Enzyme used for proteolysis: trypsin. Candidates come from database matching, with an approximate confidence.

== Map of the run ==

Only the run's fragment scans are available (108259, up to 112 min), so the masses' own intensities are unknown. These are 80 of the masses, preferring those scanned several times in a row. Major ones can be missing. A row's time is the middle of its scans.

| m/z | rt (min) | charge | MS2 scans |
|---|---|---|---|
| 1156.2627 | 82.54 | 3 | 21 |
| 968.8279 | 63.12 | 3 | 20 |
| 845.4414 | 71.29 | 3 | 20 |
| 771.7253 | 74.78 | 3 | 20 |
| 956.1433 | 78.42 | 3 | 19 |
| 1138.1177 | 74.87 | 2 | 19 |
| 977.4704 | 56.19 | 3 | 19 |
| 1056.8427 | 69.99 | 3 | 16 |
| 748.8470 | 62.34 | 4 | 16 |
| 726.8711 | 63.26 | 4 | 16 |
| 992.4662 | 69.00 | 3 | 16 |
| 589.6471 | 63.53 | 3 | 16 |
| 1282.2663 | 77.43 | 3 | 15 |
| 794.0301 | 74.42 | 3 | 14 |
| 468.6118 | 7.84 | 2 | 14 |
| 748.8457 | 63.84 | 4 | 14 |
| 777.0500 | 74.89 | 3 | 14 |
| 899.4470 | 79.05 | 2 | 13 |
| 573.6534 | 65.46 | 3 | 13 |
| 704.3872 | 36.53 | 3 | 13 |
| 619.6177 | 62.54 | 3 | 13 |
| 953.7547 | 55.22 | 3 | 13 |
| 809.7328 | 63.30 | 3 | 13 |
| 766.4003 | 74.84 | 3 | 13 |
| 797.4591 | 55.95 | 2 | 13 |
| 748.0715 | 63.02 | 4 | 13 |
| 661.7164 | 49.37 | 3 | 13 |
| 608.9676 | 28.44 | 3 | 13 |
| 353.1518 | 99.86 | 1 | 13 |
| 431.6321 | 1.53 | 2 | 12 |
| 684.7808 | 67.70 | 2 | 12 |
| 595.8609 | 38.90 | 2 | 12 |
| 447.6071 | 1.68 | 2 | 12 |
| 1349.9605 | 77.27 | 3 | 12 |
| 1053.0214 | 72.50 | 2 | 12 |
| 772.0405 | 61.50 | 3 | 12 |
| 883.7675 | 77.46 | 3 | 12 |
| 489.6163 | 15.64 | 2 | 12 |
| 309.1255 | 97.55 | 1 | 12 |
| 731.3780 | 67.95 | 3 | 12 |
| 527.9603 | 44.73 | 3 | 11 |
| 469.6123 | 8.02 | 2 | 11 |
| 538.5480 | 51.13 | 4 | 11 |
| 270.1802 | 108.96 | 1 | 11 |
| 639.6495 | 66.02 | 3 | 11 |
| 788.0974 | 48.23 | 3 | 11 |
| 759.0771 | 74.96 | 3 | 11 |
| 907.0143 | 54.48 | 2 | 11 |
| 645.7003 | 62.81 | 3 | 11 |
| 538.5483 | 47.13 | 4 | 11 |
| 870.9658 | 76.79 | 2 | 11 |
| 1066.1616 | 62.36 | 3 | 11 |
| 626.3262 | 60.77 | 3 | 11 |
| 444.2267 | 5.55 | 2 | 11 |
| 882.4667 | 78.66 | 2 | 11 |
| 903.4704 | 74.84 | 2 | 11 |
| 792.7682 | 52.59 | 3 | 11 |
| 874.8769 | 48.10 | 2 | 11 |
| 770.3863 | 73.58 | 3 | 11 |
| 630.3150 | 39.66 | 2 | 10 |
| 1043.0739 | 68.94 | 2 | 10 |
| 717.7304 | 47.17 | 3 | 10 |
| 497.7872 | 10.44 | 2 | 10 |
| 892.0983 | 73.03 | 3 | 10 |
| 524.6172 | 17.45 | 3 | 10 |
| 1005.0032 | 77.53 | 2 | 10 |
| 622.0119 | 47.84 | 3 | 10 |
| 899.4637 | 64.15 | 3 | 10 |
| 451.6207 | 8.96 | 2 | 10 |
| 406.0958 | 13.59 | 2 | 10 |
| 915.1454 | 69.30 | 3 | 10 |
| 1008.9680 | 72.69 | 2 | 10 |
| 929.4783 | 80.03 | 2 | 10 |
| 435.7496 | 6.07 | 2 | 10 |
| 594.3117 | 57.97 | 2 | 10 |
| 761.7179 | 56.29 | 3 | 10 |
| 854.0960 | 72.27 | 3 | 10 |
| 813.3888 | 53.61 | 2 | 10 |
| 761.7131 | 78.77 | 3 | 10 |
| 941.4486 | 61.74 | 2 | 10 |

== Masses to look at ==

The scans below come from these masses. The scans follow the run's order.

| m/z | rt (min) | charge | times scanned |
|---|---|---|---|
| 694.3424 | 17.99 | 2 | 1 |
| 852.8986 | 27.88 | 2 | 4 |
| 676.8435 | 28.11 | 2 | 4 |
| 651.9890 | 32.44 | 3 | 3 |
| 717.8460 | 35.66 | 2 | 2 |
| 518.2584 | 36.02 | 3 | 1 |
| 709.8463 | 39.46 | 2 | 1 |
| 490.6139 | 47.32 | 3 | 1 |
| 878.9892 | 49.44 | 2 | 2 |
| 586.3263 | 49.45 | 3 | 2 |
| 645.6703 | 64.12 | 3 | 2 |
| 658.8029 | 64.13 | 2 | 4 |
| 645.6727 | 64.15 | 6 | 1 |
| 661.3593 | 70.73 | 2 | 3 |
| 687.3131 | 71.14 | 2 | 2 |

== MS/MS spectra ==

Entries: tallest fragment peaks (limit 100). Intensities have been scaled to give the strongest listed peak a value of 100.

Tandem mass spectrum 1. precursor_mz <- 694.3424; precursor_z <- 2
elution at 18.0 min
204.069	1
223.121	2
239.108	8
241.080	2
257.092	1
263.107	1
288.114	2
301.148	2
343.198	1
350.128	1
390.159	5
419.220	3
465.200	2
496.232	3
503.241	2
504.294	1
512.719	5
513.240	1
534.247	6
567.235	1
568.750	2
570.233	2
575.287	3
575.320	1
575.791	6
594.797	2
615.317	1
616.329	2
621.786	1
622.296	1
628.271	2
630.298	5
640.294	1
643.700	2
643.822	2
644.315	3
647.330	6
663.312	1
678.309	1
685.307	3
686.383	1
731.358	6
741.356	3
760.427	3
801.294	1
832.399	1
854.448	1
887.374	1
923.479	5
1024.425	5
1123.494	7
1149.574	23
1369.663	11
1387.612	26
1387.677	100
Proposed sequence: THPEYLLDTNGK (very high, 99%)
Peak annotations: 301.148 is y3-NH3 | 419.220 is y4 | 465.200 is b4 | 534.247 is y5 | 575.287 is y10++ | 616.329 is PEYLL internal | 628.271 is b5 | 630.298 is y6-NH3 | 643.822 is y11++ | 647.330 is y6 | 731.358 is PEYLLD internal | 741.356 is b6 | 760.427 is y7 | 854.448 is b7 | 923.479 is y8 | 1149.574 is y10 | 1387.677 is prec

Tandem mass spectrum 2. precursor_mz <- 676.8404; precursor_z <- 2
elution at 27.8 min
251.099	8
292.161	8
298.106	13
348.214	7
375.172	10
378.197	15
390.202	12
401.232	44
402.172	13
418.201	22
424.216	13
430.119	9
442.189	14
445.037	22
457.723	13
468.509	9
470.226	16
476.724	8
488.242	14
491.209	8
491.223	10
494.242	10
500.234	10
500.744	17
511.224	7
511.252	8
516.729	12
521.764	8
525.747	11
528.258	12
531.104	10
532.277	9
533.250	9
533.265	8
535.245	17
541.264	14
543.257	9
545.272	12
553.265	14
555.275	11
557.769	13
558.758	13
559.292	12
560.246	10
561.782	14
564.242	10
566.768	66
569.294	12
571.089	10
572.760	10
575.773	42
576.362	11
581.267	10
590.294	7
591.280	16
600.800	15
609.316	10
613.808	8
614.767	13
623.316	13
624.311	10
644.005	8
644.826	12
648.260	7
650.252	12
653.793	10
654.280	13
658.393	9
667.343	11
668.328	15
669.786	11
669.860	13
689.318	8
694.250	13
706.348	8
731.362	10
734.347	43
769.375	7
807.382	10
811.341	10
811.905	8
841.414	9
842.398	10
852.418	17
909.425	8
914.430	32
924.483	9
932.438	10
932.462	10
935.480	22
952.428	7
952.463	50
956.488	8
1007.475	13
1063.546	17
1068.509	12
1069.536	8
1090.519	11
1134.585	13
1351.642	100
Proposed sequence: FAAQYKDQPTLA (very high, 98%)
Peak annotations: 378.197 is y7-NH3++ | 401.232 is y4 | 418.201 is b4 | 442.189 is DQPT internal | 476.724 is b8++ | 532.277 is y9++ | 535.245 is QYKD internal | 564.242 is b5-NH3 | 566.768 is b10-H2O++ | 575.773 is b10++ | 581.267 is b5 | 623.316 is b11-H2O++ | 668.328 is prec-NH3++ | 807.382 is b7-NH3 | 935.480 is y8 | 952.463 is b8 | 1063.546 is y9 | 1134.585 is y10

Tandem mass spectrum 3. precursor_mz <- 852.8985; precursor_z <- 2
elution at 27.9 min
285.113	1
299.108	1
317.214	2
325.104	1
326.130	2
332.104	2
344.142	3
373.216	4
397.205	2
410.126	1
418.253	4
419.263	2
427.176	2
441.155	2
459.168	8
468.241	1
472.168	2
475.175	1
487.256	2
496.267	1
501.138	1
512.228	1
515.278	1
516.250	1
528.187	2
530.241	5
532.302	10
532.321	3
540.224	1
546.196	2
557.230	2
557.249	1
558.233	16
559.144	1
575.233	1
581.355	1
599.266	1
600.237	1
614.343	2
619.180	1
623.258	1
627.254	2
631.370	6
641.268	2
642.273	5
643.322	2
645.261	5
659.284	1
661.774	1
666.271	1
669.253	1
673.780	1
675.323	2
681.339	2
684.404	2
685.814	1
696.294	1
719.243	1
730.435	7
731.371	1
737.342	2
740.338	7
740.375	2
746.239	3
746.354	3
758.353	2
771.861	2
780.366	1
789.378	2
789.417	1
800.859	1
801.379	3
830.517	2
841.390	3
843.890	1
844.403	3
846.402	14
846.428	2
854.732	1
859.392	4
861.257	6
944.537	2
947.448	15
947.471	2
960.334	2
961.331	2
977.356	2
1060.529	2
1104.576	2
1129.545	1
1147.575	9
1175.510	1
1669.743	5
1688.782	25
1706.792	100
Proposed sequence: EDVDVSITGNSTNPTR (very high, 99%)
Peak annotations: 326.130 is b3-H2O | 344.142 is b3 | 373.216 is y3 | 441.155 is b4-H2O | 459.168 is b4 | 487.256 is y4 | 530.241 is a5 | 540.224 is b5-H2O | 558.233 is b5 | 627.254 is b6-H2O | 645.261 is b6 | 675.323 is y6 | 681.339 is y13++ | 740.338 is b7-H2O | 758.353 is b7 | 789.378 is y7 | 841.390 is b8-H2O | 843.890 is prec-H2O++ | 844.403 is prec-NH3++ | 846.402 is y8 | 859.392 is b8 | 947.448 is y9 | 1060.529 is y10 | 1129.545 is y11-H2O | 1147.575 is y11

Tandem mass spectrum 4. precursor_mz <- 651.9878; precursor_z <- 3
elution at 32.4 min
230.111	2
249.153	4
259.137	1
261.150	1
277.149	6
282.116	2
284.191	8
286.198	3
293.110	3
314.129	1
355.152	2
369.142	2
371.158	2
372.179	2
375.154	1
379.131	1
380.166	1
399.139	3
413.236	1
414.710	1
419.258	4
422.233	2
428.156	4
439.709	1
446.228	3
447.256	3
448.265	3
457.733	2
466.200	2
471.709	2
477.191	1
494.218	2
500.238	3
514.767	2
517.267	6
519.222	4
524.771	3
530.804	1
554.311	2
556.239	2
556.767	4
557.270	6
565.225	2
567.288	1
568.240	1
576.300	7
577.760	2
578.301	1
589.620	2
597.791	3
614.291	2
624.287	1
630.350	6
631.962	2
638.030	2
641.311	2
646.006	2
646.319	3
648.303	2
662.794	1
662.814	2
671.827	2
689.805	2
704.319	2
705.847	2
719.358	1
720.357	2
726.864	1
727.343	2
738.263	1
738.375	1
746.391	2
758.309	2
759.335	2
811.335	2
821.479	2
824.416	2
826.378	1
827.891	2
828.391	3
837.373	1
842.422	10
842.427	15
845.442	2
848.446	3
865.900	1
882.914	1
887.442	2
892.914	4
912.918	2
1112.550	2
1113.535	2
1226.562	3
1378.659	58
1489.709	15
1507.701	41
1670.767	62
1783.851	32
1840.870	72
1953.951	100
Proposed sequence: LGLYEPSHGSAPDIAGQNK (very high, 99%)
Peak annotations: 259.137 is y5++ | 261.150 is y2 | 282.116 is SHG internal | 284.191 is b3 | 293.110 is YE internal | 372.179 is y3-NH3 | 446.228 is y4 | 447.256 is b4 | 466.200 is PSHGS internal | 477.191 is YEPS internal | 500.238 is y5-NH3 | 517.267 is y5 | 556.767 is b11++ | 576.300 is b5 | 597.791 is y12++ | 614.291 is y18+++ | 630.350 is y6 | 641.311 is y13++ | 646.319 is prec-NH3+++ | 662.814 is b13++ | 719.358 is b14++ | 824.416 is y8-H2O | 842.427 is y8 | 1378.659 is y14 | 1489.709 is y15-H2O | 1507.701 is y15 | 1670.767 is y16 | 1783.851 is y17 | 1840.870 is y18 | 1953.951 is prec

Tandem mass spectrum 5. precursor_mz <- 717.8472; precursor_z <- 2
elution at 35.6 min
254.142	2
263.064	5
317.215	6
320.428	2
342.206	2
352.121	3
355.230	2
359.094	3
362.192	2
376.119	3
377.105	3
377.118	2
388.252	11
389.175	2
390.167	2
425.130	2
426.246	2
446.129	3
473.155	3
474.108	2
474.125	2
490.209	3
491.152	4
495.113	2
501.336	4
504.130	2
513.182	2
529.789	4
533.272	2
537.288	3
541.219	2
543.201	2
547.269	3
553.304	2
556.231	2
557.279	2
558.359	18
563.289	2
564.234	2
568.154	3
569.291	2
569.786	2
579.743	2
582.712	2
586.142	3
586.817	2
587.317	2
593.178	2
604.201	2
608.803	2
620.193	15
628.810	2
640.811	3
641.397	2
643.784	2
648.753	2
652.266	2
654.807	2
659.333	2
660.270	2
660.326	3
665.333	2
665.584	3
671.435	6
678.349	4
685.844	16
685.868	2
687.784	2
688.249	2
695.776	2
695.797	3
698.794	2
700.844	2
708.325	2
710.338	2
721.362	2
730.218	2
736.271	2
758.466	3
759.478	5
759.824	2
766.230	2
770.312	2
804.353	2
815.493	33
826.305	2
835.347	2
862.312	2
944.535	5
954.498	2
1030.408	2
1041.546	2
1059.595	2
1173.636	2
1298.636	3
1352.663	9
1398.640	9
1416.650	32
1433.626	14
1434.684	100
Proposed sequence: M(+15.99)DNNEGSLGLAGLK (very high, 99%)
Peak annotations: 263.064 is b2 | 317.215 is y3 | 355.230 is LGLA internal | 359.094 is b3-H2O | 377.118 is b3 | 388.252 is y4 | 474.125 is b4-NH3 | 491.152 is b4 | 501.336 is y5 | 529.789 is y11++ | 558.359 is y6 | 586.817 is y12++ | 587.317 is y12++ M+1 | 620.193 is b5 | 671.435 is y7 | 685.844 is prec-CH4SO++ | 758.466 is y8 | 815.493 is y9 | 944.535 is y10 | 1030.408 is b10-NH3 | 1041.546 is y11-NH3 | 1434.684 is prec

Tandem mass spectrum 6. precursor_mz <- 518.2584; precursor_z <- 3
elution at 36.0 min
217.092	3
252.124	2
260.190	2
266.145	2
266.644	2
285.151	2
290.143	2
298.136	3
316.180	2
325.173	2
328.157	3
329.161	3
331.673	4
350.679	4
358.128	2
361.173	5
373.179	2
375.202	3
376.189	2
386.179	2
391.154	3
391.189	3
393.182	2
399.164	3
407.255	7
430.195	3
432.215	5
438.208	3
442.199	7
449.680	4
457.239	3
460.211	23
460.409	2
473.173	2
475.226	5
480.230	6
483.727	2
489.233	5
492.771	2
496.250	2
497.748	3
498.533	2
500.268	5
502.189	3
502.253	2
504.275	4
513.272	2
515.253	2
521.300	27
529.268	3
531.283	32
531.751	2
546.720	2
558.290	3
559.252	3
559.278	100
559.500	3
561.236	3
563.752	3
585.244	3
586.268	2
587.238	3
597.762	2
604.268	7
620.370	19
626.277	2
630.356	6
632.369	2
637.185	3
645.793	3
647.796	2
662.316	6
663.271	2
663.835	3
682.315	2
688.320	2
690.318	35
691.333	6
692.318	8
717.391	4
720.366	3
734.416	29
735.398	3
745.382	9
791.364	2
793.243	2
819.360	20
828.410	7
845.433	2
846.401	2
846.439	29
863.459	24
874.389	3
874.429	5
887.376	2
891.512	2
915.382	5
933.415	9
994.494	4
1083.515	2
Proposed sequence: SRESVMENVNFIK (very high, 99%)
Peak annotations: 328.157 is NVN internal | 373.179 is b3 | 375.202 is NFI internal | 432.215 is a4 | 442.199 is b4-H2O | 460.211 is b4 | 475.226 is NVNF internal | 489.233 is y8-NH3++ | 497.748 is y8++ | 504.275 is y4-NH3 | 521.300 is y4 | 531.283 is a5 | 559.278 is b5 | 620.370 is y5 | 690.318 is b6 | 717.391 is y6-NH3 | 734.416 is y6 | 791.364 is a7 | 819.360 is b7 | 863.459 is y7 | 994.494 is y8

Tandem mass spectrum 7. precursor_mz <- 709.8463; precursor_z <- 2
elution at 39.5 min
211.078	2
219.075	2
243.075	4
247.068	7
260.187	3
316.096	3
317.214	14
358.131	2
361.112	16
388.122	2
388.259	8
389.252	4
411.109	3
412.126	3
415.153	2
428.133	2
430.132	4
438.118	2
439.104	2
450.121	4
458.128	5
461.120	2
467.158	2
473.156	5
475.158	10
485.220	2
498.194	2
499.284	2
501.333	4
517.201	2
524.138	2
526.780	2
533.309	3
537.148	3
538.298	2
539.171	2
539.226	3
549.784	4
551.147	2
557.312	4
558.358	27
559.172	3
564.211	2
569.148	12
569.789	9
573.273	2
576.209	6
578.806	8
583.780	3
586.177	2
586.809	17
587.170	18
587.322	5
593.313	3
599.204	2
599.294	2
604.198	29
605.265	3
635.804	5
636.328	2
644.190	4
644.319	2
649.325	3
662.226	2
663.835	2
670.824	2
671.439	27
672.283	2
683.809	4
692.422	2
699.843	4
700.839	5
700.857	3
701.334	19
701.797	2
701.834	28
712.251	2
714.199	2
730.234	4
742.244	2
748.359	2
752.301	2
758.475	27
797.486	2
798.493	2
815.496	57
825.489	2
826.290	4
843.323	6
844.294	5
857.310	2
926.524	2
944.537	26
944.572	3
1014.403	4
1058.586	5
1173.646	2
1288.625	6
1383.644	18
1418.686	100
Relative to scan 5, the neutral mass is about 16.00 Da lighter. The peaks in common include scan 5's y4, y5, y6, y7, y8, y9, y10 and y12++. Shifted by that mass: that scan's b3 to 361.112, b4 to 475.158, b5 to 604.198.
Proposed sequence: MDNNEGSLGLAGLK (very high, 99%)
Peak annotations: 219.075 is a2 | 317.214 is y3 | 358.131 is NNE internal | 361.112 is b3 | 388.259 is y4 | 415.153 is NNEG internal | 458.128 is b4-NH3 | 473.156 is DNNE internal | 475.158 is b4 | 501.333 is y5 | 558.358 is y6 | 586.177 is b5-H2O | 586.809 is y12++ | 587.170 is b5-NH3 | 604.198 is b5 | 635.804 is y13-NH3++ | 644.190 is b6-NH3 | 644.319 is y13++ | 671.439 is y7 | 700.839 is prec-H2O++ | 701.334 is prec-NH3++ | 701.834 is prec-NH3++ M+1 | 730.234 is b7-H2O | 758.475 is y8 | 797.486 is y9-H2O | 815.496 is y9 | 843.323 is b8-H2O | 844.294 is b8-NH3 | 926.524 is y10-H2O | 944.537 is y10 | 1014.403 is b10-NH3 | 1058.586 is y11 | 1418.686 is prec

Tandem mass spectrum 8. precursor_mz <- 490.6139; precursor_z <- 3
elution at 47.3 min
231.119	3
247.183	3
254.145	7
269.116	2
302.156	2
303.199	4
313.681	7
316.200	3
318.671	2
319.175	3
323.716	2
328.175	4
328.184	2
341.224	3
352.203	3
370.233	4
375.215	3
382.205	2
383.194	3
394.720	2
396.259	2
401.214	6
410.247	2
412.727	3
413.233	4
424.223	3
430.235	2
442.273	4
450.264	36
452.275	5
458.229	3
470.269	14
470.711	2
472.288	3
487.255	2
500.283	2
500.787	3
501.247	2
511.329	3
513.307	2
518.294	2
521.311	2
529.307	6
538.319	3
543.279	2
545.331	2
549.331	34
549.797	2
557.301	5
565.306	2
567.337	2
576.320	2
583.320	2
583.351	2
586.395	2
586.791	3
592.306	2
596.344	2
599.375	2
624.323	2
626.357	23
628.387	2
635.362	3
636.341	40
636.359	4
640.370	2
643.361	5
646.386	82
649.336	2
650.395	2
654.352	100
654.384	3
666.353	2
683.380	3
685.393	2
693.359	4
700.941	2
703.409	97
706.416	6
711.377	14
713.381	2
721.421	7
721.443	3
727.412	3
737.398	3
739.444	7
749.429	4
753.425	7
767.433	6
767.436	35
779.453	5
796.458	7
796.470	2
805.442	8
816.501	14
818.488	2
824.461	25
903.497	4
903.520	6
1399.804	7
Proposed sequence: ALREPSLGPVFGVK (very high, 99%)
Peak annotations: 303.199 is y3 | 318.671 is b6-H2O++ | 319.175 is b6-NH3++ | 341.224 is b3 | 352.203 is y7++ | 375.215 is b7-H2O++ | 401.214 is GPVF internal | 412.727 is b8++ | 442.273 is a4 | 450.264 is y4 | 452.275 is y9++ | 470.269 is b4 | 500.283 is PVFGV internal | 500.787 is y10++ | 549.331 is y5 | 565.306 is y11++ | 626.357 is a6 | 636.341 is b6-H2O | 643.361 is y12++ | 646.386 is y6 | 654.352 is b6 | 703.409 is y7 | 739.444 is a7 | 749.429 is b7-H2O | 767.436 is b7 | 796.458 is a8 | 816.501 is y8 | 824.461 is b8 | 903.497 is b9-H2O | 903.520 is y9

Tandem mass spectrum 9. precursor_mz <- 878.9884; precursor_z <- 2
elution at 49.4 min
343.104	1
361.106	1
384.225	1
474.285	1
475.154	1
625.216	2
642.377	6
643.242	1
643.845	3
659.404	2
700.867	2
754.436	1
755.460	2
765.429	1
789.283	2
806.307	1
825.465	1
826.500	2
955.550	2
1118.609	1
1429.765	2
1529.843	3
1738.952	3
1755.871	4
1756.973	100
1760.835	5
Proposed sequence: NIVGIKEATGDLSQIAK (high, 90%)
Peak annotations: 384.225 is b4 | 642.377 is y6-NH3 | 659.404 is y6 | 754.436 is b7 | 765.429 is y15++ | 825.465 is b8 | 1529.843 is y15 | 1756.973 is prec

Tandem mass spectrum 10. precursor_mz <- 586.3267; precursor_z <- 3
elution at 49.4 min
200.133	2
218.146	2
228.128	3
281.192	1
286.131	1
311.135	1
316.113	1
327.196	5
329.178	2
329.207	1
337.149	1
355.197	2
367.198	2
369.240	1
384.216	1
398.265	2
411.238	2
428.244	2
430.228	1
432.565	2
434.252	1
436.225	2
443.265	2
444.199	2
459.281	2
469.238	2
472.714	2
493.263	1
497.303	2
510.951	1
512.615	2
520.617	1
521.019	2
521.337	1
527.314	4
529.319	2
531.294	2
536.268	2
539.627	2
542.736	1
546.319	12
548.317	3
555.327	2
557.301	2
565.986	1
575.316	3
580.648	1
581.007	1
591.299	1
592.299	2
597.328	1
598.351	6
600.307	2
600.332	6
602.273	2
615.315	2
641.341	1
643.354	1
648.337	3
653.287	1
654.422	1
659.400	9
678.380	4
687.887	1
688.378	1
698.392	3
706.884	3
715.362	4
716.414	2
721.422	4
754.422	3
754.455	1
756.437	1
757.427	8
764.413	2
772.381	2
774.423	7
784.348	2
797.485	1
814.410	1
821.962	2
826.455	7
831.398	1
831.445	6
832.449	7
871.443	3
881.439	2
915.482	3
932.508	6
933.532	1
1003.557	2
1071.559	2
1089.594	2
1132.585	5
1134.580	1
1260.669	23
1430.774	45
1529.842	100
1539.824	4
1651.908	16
Same neutral mass as scan 9, in a different charge state and at about the same time. Shared peaks include scan 9's b4, y6 and y15.
Proposed sequence: NIVGIKEATGDLSQIAK (very high, 99%)
Peak annotations: 218.146 is y2 | 228.128 is b2 | 327.196 is b3 | 329.178 is KEA internal | 367.198 is b4-NH3 | 384.216 is b4 | 428.244 is GIKE internal | 430.228 is KEAT internal | 459.281 is y4 | 493.263 is y10-H2O++ | 497.303 is b5 | 546.319 is y5 | 580.648 is prec-NH3+++ | 597.328 is b12-H2O++ | 641.341 is b13-NH3++ | 659.400 is y6 | 678.380 is y13-H2O++ | 706.884 is y14-H2O++ | 754.455 is b7 | 756.437 is y7-H2O | 774.423 is y7 | 814.410 is y8-NH3 | 821.962 is y16++ | 831.445 is y8 | 832.449 is y8 M+1 | 915.482 is y9-NH3 | 932.508 is y9 | 1003.557 is y10 | 1132.585 is y11 | 1260.669 is y12 | 1430.774 is y14 | 1529.842 is y15 | 1539.824 is b15

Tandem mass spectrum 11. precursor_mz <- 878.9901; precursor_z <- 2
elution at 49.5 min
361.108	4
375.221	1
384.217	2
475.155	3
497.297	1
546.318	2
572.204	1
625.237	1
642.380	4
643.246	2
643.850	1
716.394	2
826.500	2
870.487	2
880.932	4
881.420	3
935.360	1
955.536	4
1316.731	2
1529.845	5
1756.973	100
The same neutral mass as scan 10, at another charge and at about the same time. Recurring here: scan 10's b4, y5 and y15.
Proposed sequence: NIVGIKEATGDLSQIAK (low, 60%); alternatively none of these (low, 40%)
Peak annotations: 384.217 is b4 | 546.318 is y5 | 642.380 is y6-NH3 | 870.487 is prec-NH3++ | 1529.845 is y15 | 1756.973 is prec

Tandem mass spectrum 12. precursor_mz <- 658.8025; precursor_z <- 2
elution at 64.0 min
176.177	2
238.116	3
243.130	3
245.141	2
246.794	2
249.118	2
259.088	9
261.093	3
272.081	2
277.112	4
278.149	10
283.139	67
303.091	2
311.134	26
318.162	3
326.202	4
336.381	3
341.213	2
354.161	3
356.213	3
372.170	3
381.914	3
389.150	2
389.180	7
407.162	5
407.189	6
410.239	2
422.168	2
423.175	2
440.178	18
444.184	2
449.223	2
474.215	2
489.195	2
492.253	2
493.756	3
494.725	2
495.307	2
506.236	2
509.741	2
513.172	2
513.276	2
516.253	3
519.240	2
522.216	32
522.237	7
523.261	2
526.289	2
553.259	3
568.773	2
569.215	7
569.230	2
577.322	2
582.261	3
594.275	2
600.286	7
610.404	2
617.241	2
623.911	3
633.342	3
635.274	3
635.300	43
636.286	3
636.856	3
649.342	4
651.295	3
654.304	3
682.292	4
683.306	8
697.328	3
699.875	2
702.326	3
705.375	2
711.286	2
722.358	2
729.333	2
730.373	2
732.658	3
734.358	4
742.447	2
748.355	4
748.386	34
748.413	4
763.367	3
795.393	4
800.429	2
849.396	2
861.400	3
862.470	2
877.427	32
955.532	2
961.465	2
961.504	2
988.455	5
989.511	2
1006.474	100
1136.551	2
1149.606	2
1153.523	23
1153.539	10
Proposed sequence: YFEELIDEMK (very high, 99%)
Peak annotations: 243.130 is EL internal | 259.088 is EE internal | 278.149 is y2 | 283.139 is a2 | 311.134 is b2 | 318.162 is y5++ | 356.213 is ELI internal | 389.180 is y3-H2O | 407.189 is y3 | 422.168 is b3-H2O | 440.178 is b3 | 489.195 is IDEM internal | 494.725 is y8-H2O++ | 519.240 is FEEL internal | 522.216 is y4 | 568.773 is y9-NH3++ | 569.230 is b4 | 635.300 is y5 | 682.292 is b5 | 730.373 is y6-H2O | 748.386 is y6 | 795.393 is b6 | 877.427 is y7 | 988.455 is y8-H2O | 1006.474 is y8 | 1153.539 is y9

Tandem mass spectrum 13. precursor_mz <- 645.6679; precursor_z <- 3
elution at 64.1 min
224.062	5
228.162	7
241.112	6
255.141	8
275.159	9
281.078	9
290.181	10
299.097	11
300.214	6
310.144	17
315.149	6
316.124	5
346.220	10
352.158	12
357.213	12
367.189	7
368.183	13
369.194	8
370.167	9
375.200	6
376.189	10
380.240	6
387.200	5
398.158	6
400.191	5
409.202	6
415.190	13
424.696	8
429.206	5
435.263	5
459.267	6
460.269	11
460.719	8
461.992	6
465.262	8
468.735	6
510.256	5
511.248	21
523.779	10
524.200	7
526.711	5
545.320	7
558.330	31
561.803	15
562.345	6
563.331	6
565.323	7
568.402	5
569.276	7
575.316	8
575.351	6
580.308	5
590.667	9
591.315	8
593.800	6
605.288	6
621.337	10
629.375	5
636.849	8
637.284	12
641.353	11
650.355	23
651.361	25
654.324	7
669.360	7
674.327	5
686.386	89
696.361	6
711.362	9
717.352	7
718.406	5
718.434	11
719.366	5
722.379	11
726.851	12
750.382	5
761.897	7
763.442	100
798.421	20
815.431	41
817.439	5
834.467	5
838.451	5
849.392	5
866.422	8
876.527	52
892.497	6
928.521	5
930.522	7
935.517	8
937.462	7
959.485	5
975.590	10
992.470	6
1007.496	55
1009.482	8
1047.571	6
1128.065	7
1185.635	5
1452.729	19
Proposed sequence: WLIAHEDAAIEGAVNGLR (very high, 99%)
Peak annotations: 459.267 is y4 | 468.735 is b8++ | 558.330 is y5 | 629.375 is y6 | 669.360 is y7-NH3 | 686.386 is y7 | 717.352 is y14-H2O++ | 750.382 is b6 | 761.897 is y15++ | 798.421 is y8-NH3 | 815.431 is y8 | 928.521 is y9 | 1007.496 is b9 | 1185.635 is y12

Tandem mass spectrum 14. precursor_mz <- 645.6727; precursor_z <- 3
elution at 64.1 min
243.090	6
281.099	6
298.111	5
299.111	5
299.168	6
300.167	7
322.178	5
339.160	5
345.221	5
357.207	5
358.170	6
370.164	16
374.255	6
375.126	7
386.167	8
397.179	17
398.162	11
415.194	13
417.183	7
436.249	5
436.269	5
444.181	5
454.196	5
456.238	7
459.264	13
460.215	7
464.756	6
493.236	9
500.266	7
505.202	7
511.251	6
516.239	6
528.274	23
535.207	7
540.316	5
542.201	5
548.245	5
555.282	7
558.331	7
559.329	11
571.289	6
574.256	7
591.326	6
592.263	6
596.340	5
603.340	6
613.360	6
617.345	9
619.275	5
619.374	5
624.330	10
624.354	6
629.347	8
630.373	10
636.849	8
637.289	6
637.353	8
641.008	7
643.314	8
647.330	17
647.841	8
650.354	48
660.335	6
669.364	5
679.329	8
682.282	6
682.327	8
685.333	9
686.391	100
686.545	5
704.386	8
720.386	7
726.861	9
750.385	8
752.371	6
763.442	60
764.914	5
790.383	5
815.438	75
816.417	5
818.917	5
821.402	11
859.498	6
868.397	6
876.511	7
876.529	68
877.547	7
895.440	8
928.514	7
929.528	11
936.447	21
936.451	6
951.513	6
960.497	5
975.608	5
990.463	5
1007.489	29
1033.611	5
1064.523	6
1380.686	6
Same precursor as scan 13 and at about the same time. Recurring here: that scan's b6, b9, y4, y5, y7, y8 and y9.
Proposed sequence: WLIAHEDAAIEGAVNGLR (very high, 99%)
Peak annotations: 300.167 is b2 | 345.221 is y3 | 459.264 is y4 | 464.756 is y9++ | 558.331 is y5 | 603.340 is b5-H2O | 669.364 is y7-NH3 | 686.391 is y7 | 750.385 is b6 | 815.438 is y8 | 928.514 is y9 | 936.451 is b8 | 1007.489 is b9

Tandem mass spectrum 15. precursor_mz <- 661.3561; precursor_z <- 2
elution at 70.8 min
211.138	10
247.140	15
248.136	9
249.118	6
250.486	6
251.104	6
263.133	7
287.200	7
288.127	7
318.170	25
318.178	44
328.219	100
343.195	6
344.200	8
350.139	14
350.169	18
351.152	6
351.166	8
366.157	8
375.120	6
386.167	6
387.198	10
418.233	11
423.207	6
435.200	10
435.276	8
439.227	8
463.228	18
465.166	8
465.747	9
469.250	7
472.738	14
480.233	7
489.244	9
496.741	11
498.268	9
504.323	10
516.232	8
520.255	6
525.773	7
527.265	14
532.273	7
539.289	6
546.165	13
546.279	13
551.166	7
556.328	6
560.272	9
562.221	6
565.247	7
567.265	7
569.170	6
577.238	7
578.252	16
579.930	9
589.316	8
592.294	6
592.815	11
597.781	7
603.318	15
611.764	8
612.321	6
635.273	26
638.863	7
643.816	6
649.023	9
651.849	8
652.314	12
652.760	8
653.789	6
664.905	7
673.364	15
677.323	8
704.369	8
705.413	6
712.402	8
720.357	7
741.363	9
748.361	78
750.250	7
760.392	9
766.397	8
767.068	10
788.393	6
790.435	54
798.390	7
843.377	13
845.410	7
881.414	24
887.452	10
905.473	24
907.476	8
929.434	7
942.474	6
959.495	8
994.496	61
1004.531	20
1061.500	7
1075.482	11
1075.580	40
Proposed sequence: FVAVDPHDIPIV (very high, 99%)
Peak annotations: 247.140 is b2 | 318.178 is b3 | 328.219 is y3 | 463.228 is PHDI internal | 532.273 is b5 | 546.279 is b10++ | 556.328 is y5 | 673.364 is PHDIPI internal | 748.361 is b7-H2O | 766.397 is b7 | 790.435 is y7 | 881.414 is b8 | 887.452 is y8-H2O | 905.473 is y8 | 994.496 is b9 | 1004.531 is y9 | 1075.580 is y10

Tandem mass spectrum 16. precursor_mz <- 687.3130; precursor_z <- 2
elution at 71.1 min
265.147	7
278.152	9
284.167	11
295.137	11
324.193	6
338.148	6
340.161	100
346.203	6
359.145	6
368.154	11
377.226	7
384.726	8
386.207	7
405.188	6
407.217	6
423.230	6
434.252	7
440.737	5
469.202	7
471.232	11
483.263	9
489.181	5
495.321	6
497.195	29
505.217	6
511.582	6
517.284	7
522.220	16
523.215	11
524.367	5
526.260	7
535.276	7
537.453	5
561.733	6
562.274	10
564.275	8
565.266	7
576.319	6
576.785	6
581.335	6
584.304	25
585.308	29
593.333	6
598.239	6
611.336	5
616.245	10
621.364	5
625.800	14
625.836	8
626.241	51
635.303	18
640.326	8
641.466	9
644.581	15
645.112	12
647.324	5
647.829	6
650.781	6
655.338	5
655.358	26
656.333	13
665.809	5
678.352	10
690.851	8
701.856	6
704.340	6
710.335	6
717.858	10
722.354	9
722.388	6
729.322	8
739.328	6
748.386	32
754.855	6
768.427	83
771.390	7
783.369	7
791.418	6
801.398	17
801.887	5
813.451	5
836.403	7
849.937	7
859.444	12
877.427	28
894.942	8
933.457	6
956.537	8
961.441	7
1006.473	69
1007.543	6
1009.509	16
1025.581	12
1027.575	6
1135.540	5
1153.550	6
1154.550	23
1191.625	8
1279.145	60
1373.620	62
Against scan 12, the neutral mass is about 57.02 Da heavier. Shared peaks include scan 12's y2, y4, y5, y6, y7, y8 and y9. Shifted by that mass: scan 12's b2 to 368.154, b3 to 497.195, b4 to 626.241, b5 to 739.328.
Proposed sequence: (+57.02)-YFEELIDEMK (high, 90%)
Peak annotations: 278.152 is y2 | 340.161 is a2 | 368.154 is b2 | 469.202 is a3 | 497.195 is b3 | 522.220 is y4 | 626.241 is b4 | 635.303 is y5 | 739.328 is b5 | 748.386 is y6 | 877.427 is y7 | 1006.473 is y8 | 1135.540 is y9-H2O | 1153.550 is y9 | 1373.620 is prec

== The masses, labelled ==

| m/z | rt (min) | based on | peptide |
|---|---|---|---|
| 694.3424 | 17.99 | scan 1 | THPEYLLDTNGK |
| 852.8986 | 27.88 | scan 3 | EDVDVSITGNSTNPTR |
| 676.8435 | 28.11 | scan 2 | FAAQYKDQPTLA |
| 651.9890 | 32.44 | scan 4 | LGLYEPSHGSAPDIAGQNK |
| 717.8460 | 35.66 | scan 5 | M(+15.99)DNNEGSLGLAGLK |
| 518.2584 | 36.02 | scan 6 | SRESVMENVNFIK |
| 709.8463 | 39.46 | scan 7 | MDNNEGSLGLAGLK |
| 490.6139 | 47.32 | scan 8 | ALREPSLGPVFGVK |
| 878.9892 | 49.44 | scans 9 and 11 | NIVGIKEATGDLSQIAK |
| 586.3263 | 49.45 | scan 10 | NIVGIKEATGDLSQIAK |
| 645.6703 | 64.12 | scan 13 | WLIAHEDAAIEGAVNGLR |
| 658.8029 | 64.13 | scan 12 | YFEELIDEMK |
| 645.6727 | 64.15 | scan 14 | WLIAHEDAAIEGAVNGLR |
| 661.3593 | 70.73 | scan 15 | FVAVDPHDIPIV |
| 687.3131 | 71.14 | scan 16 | (+57.02)-YFEELIDEMK |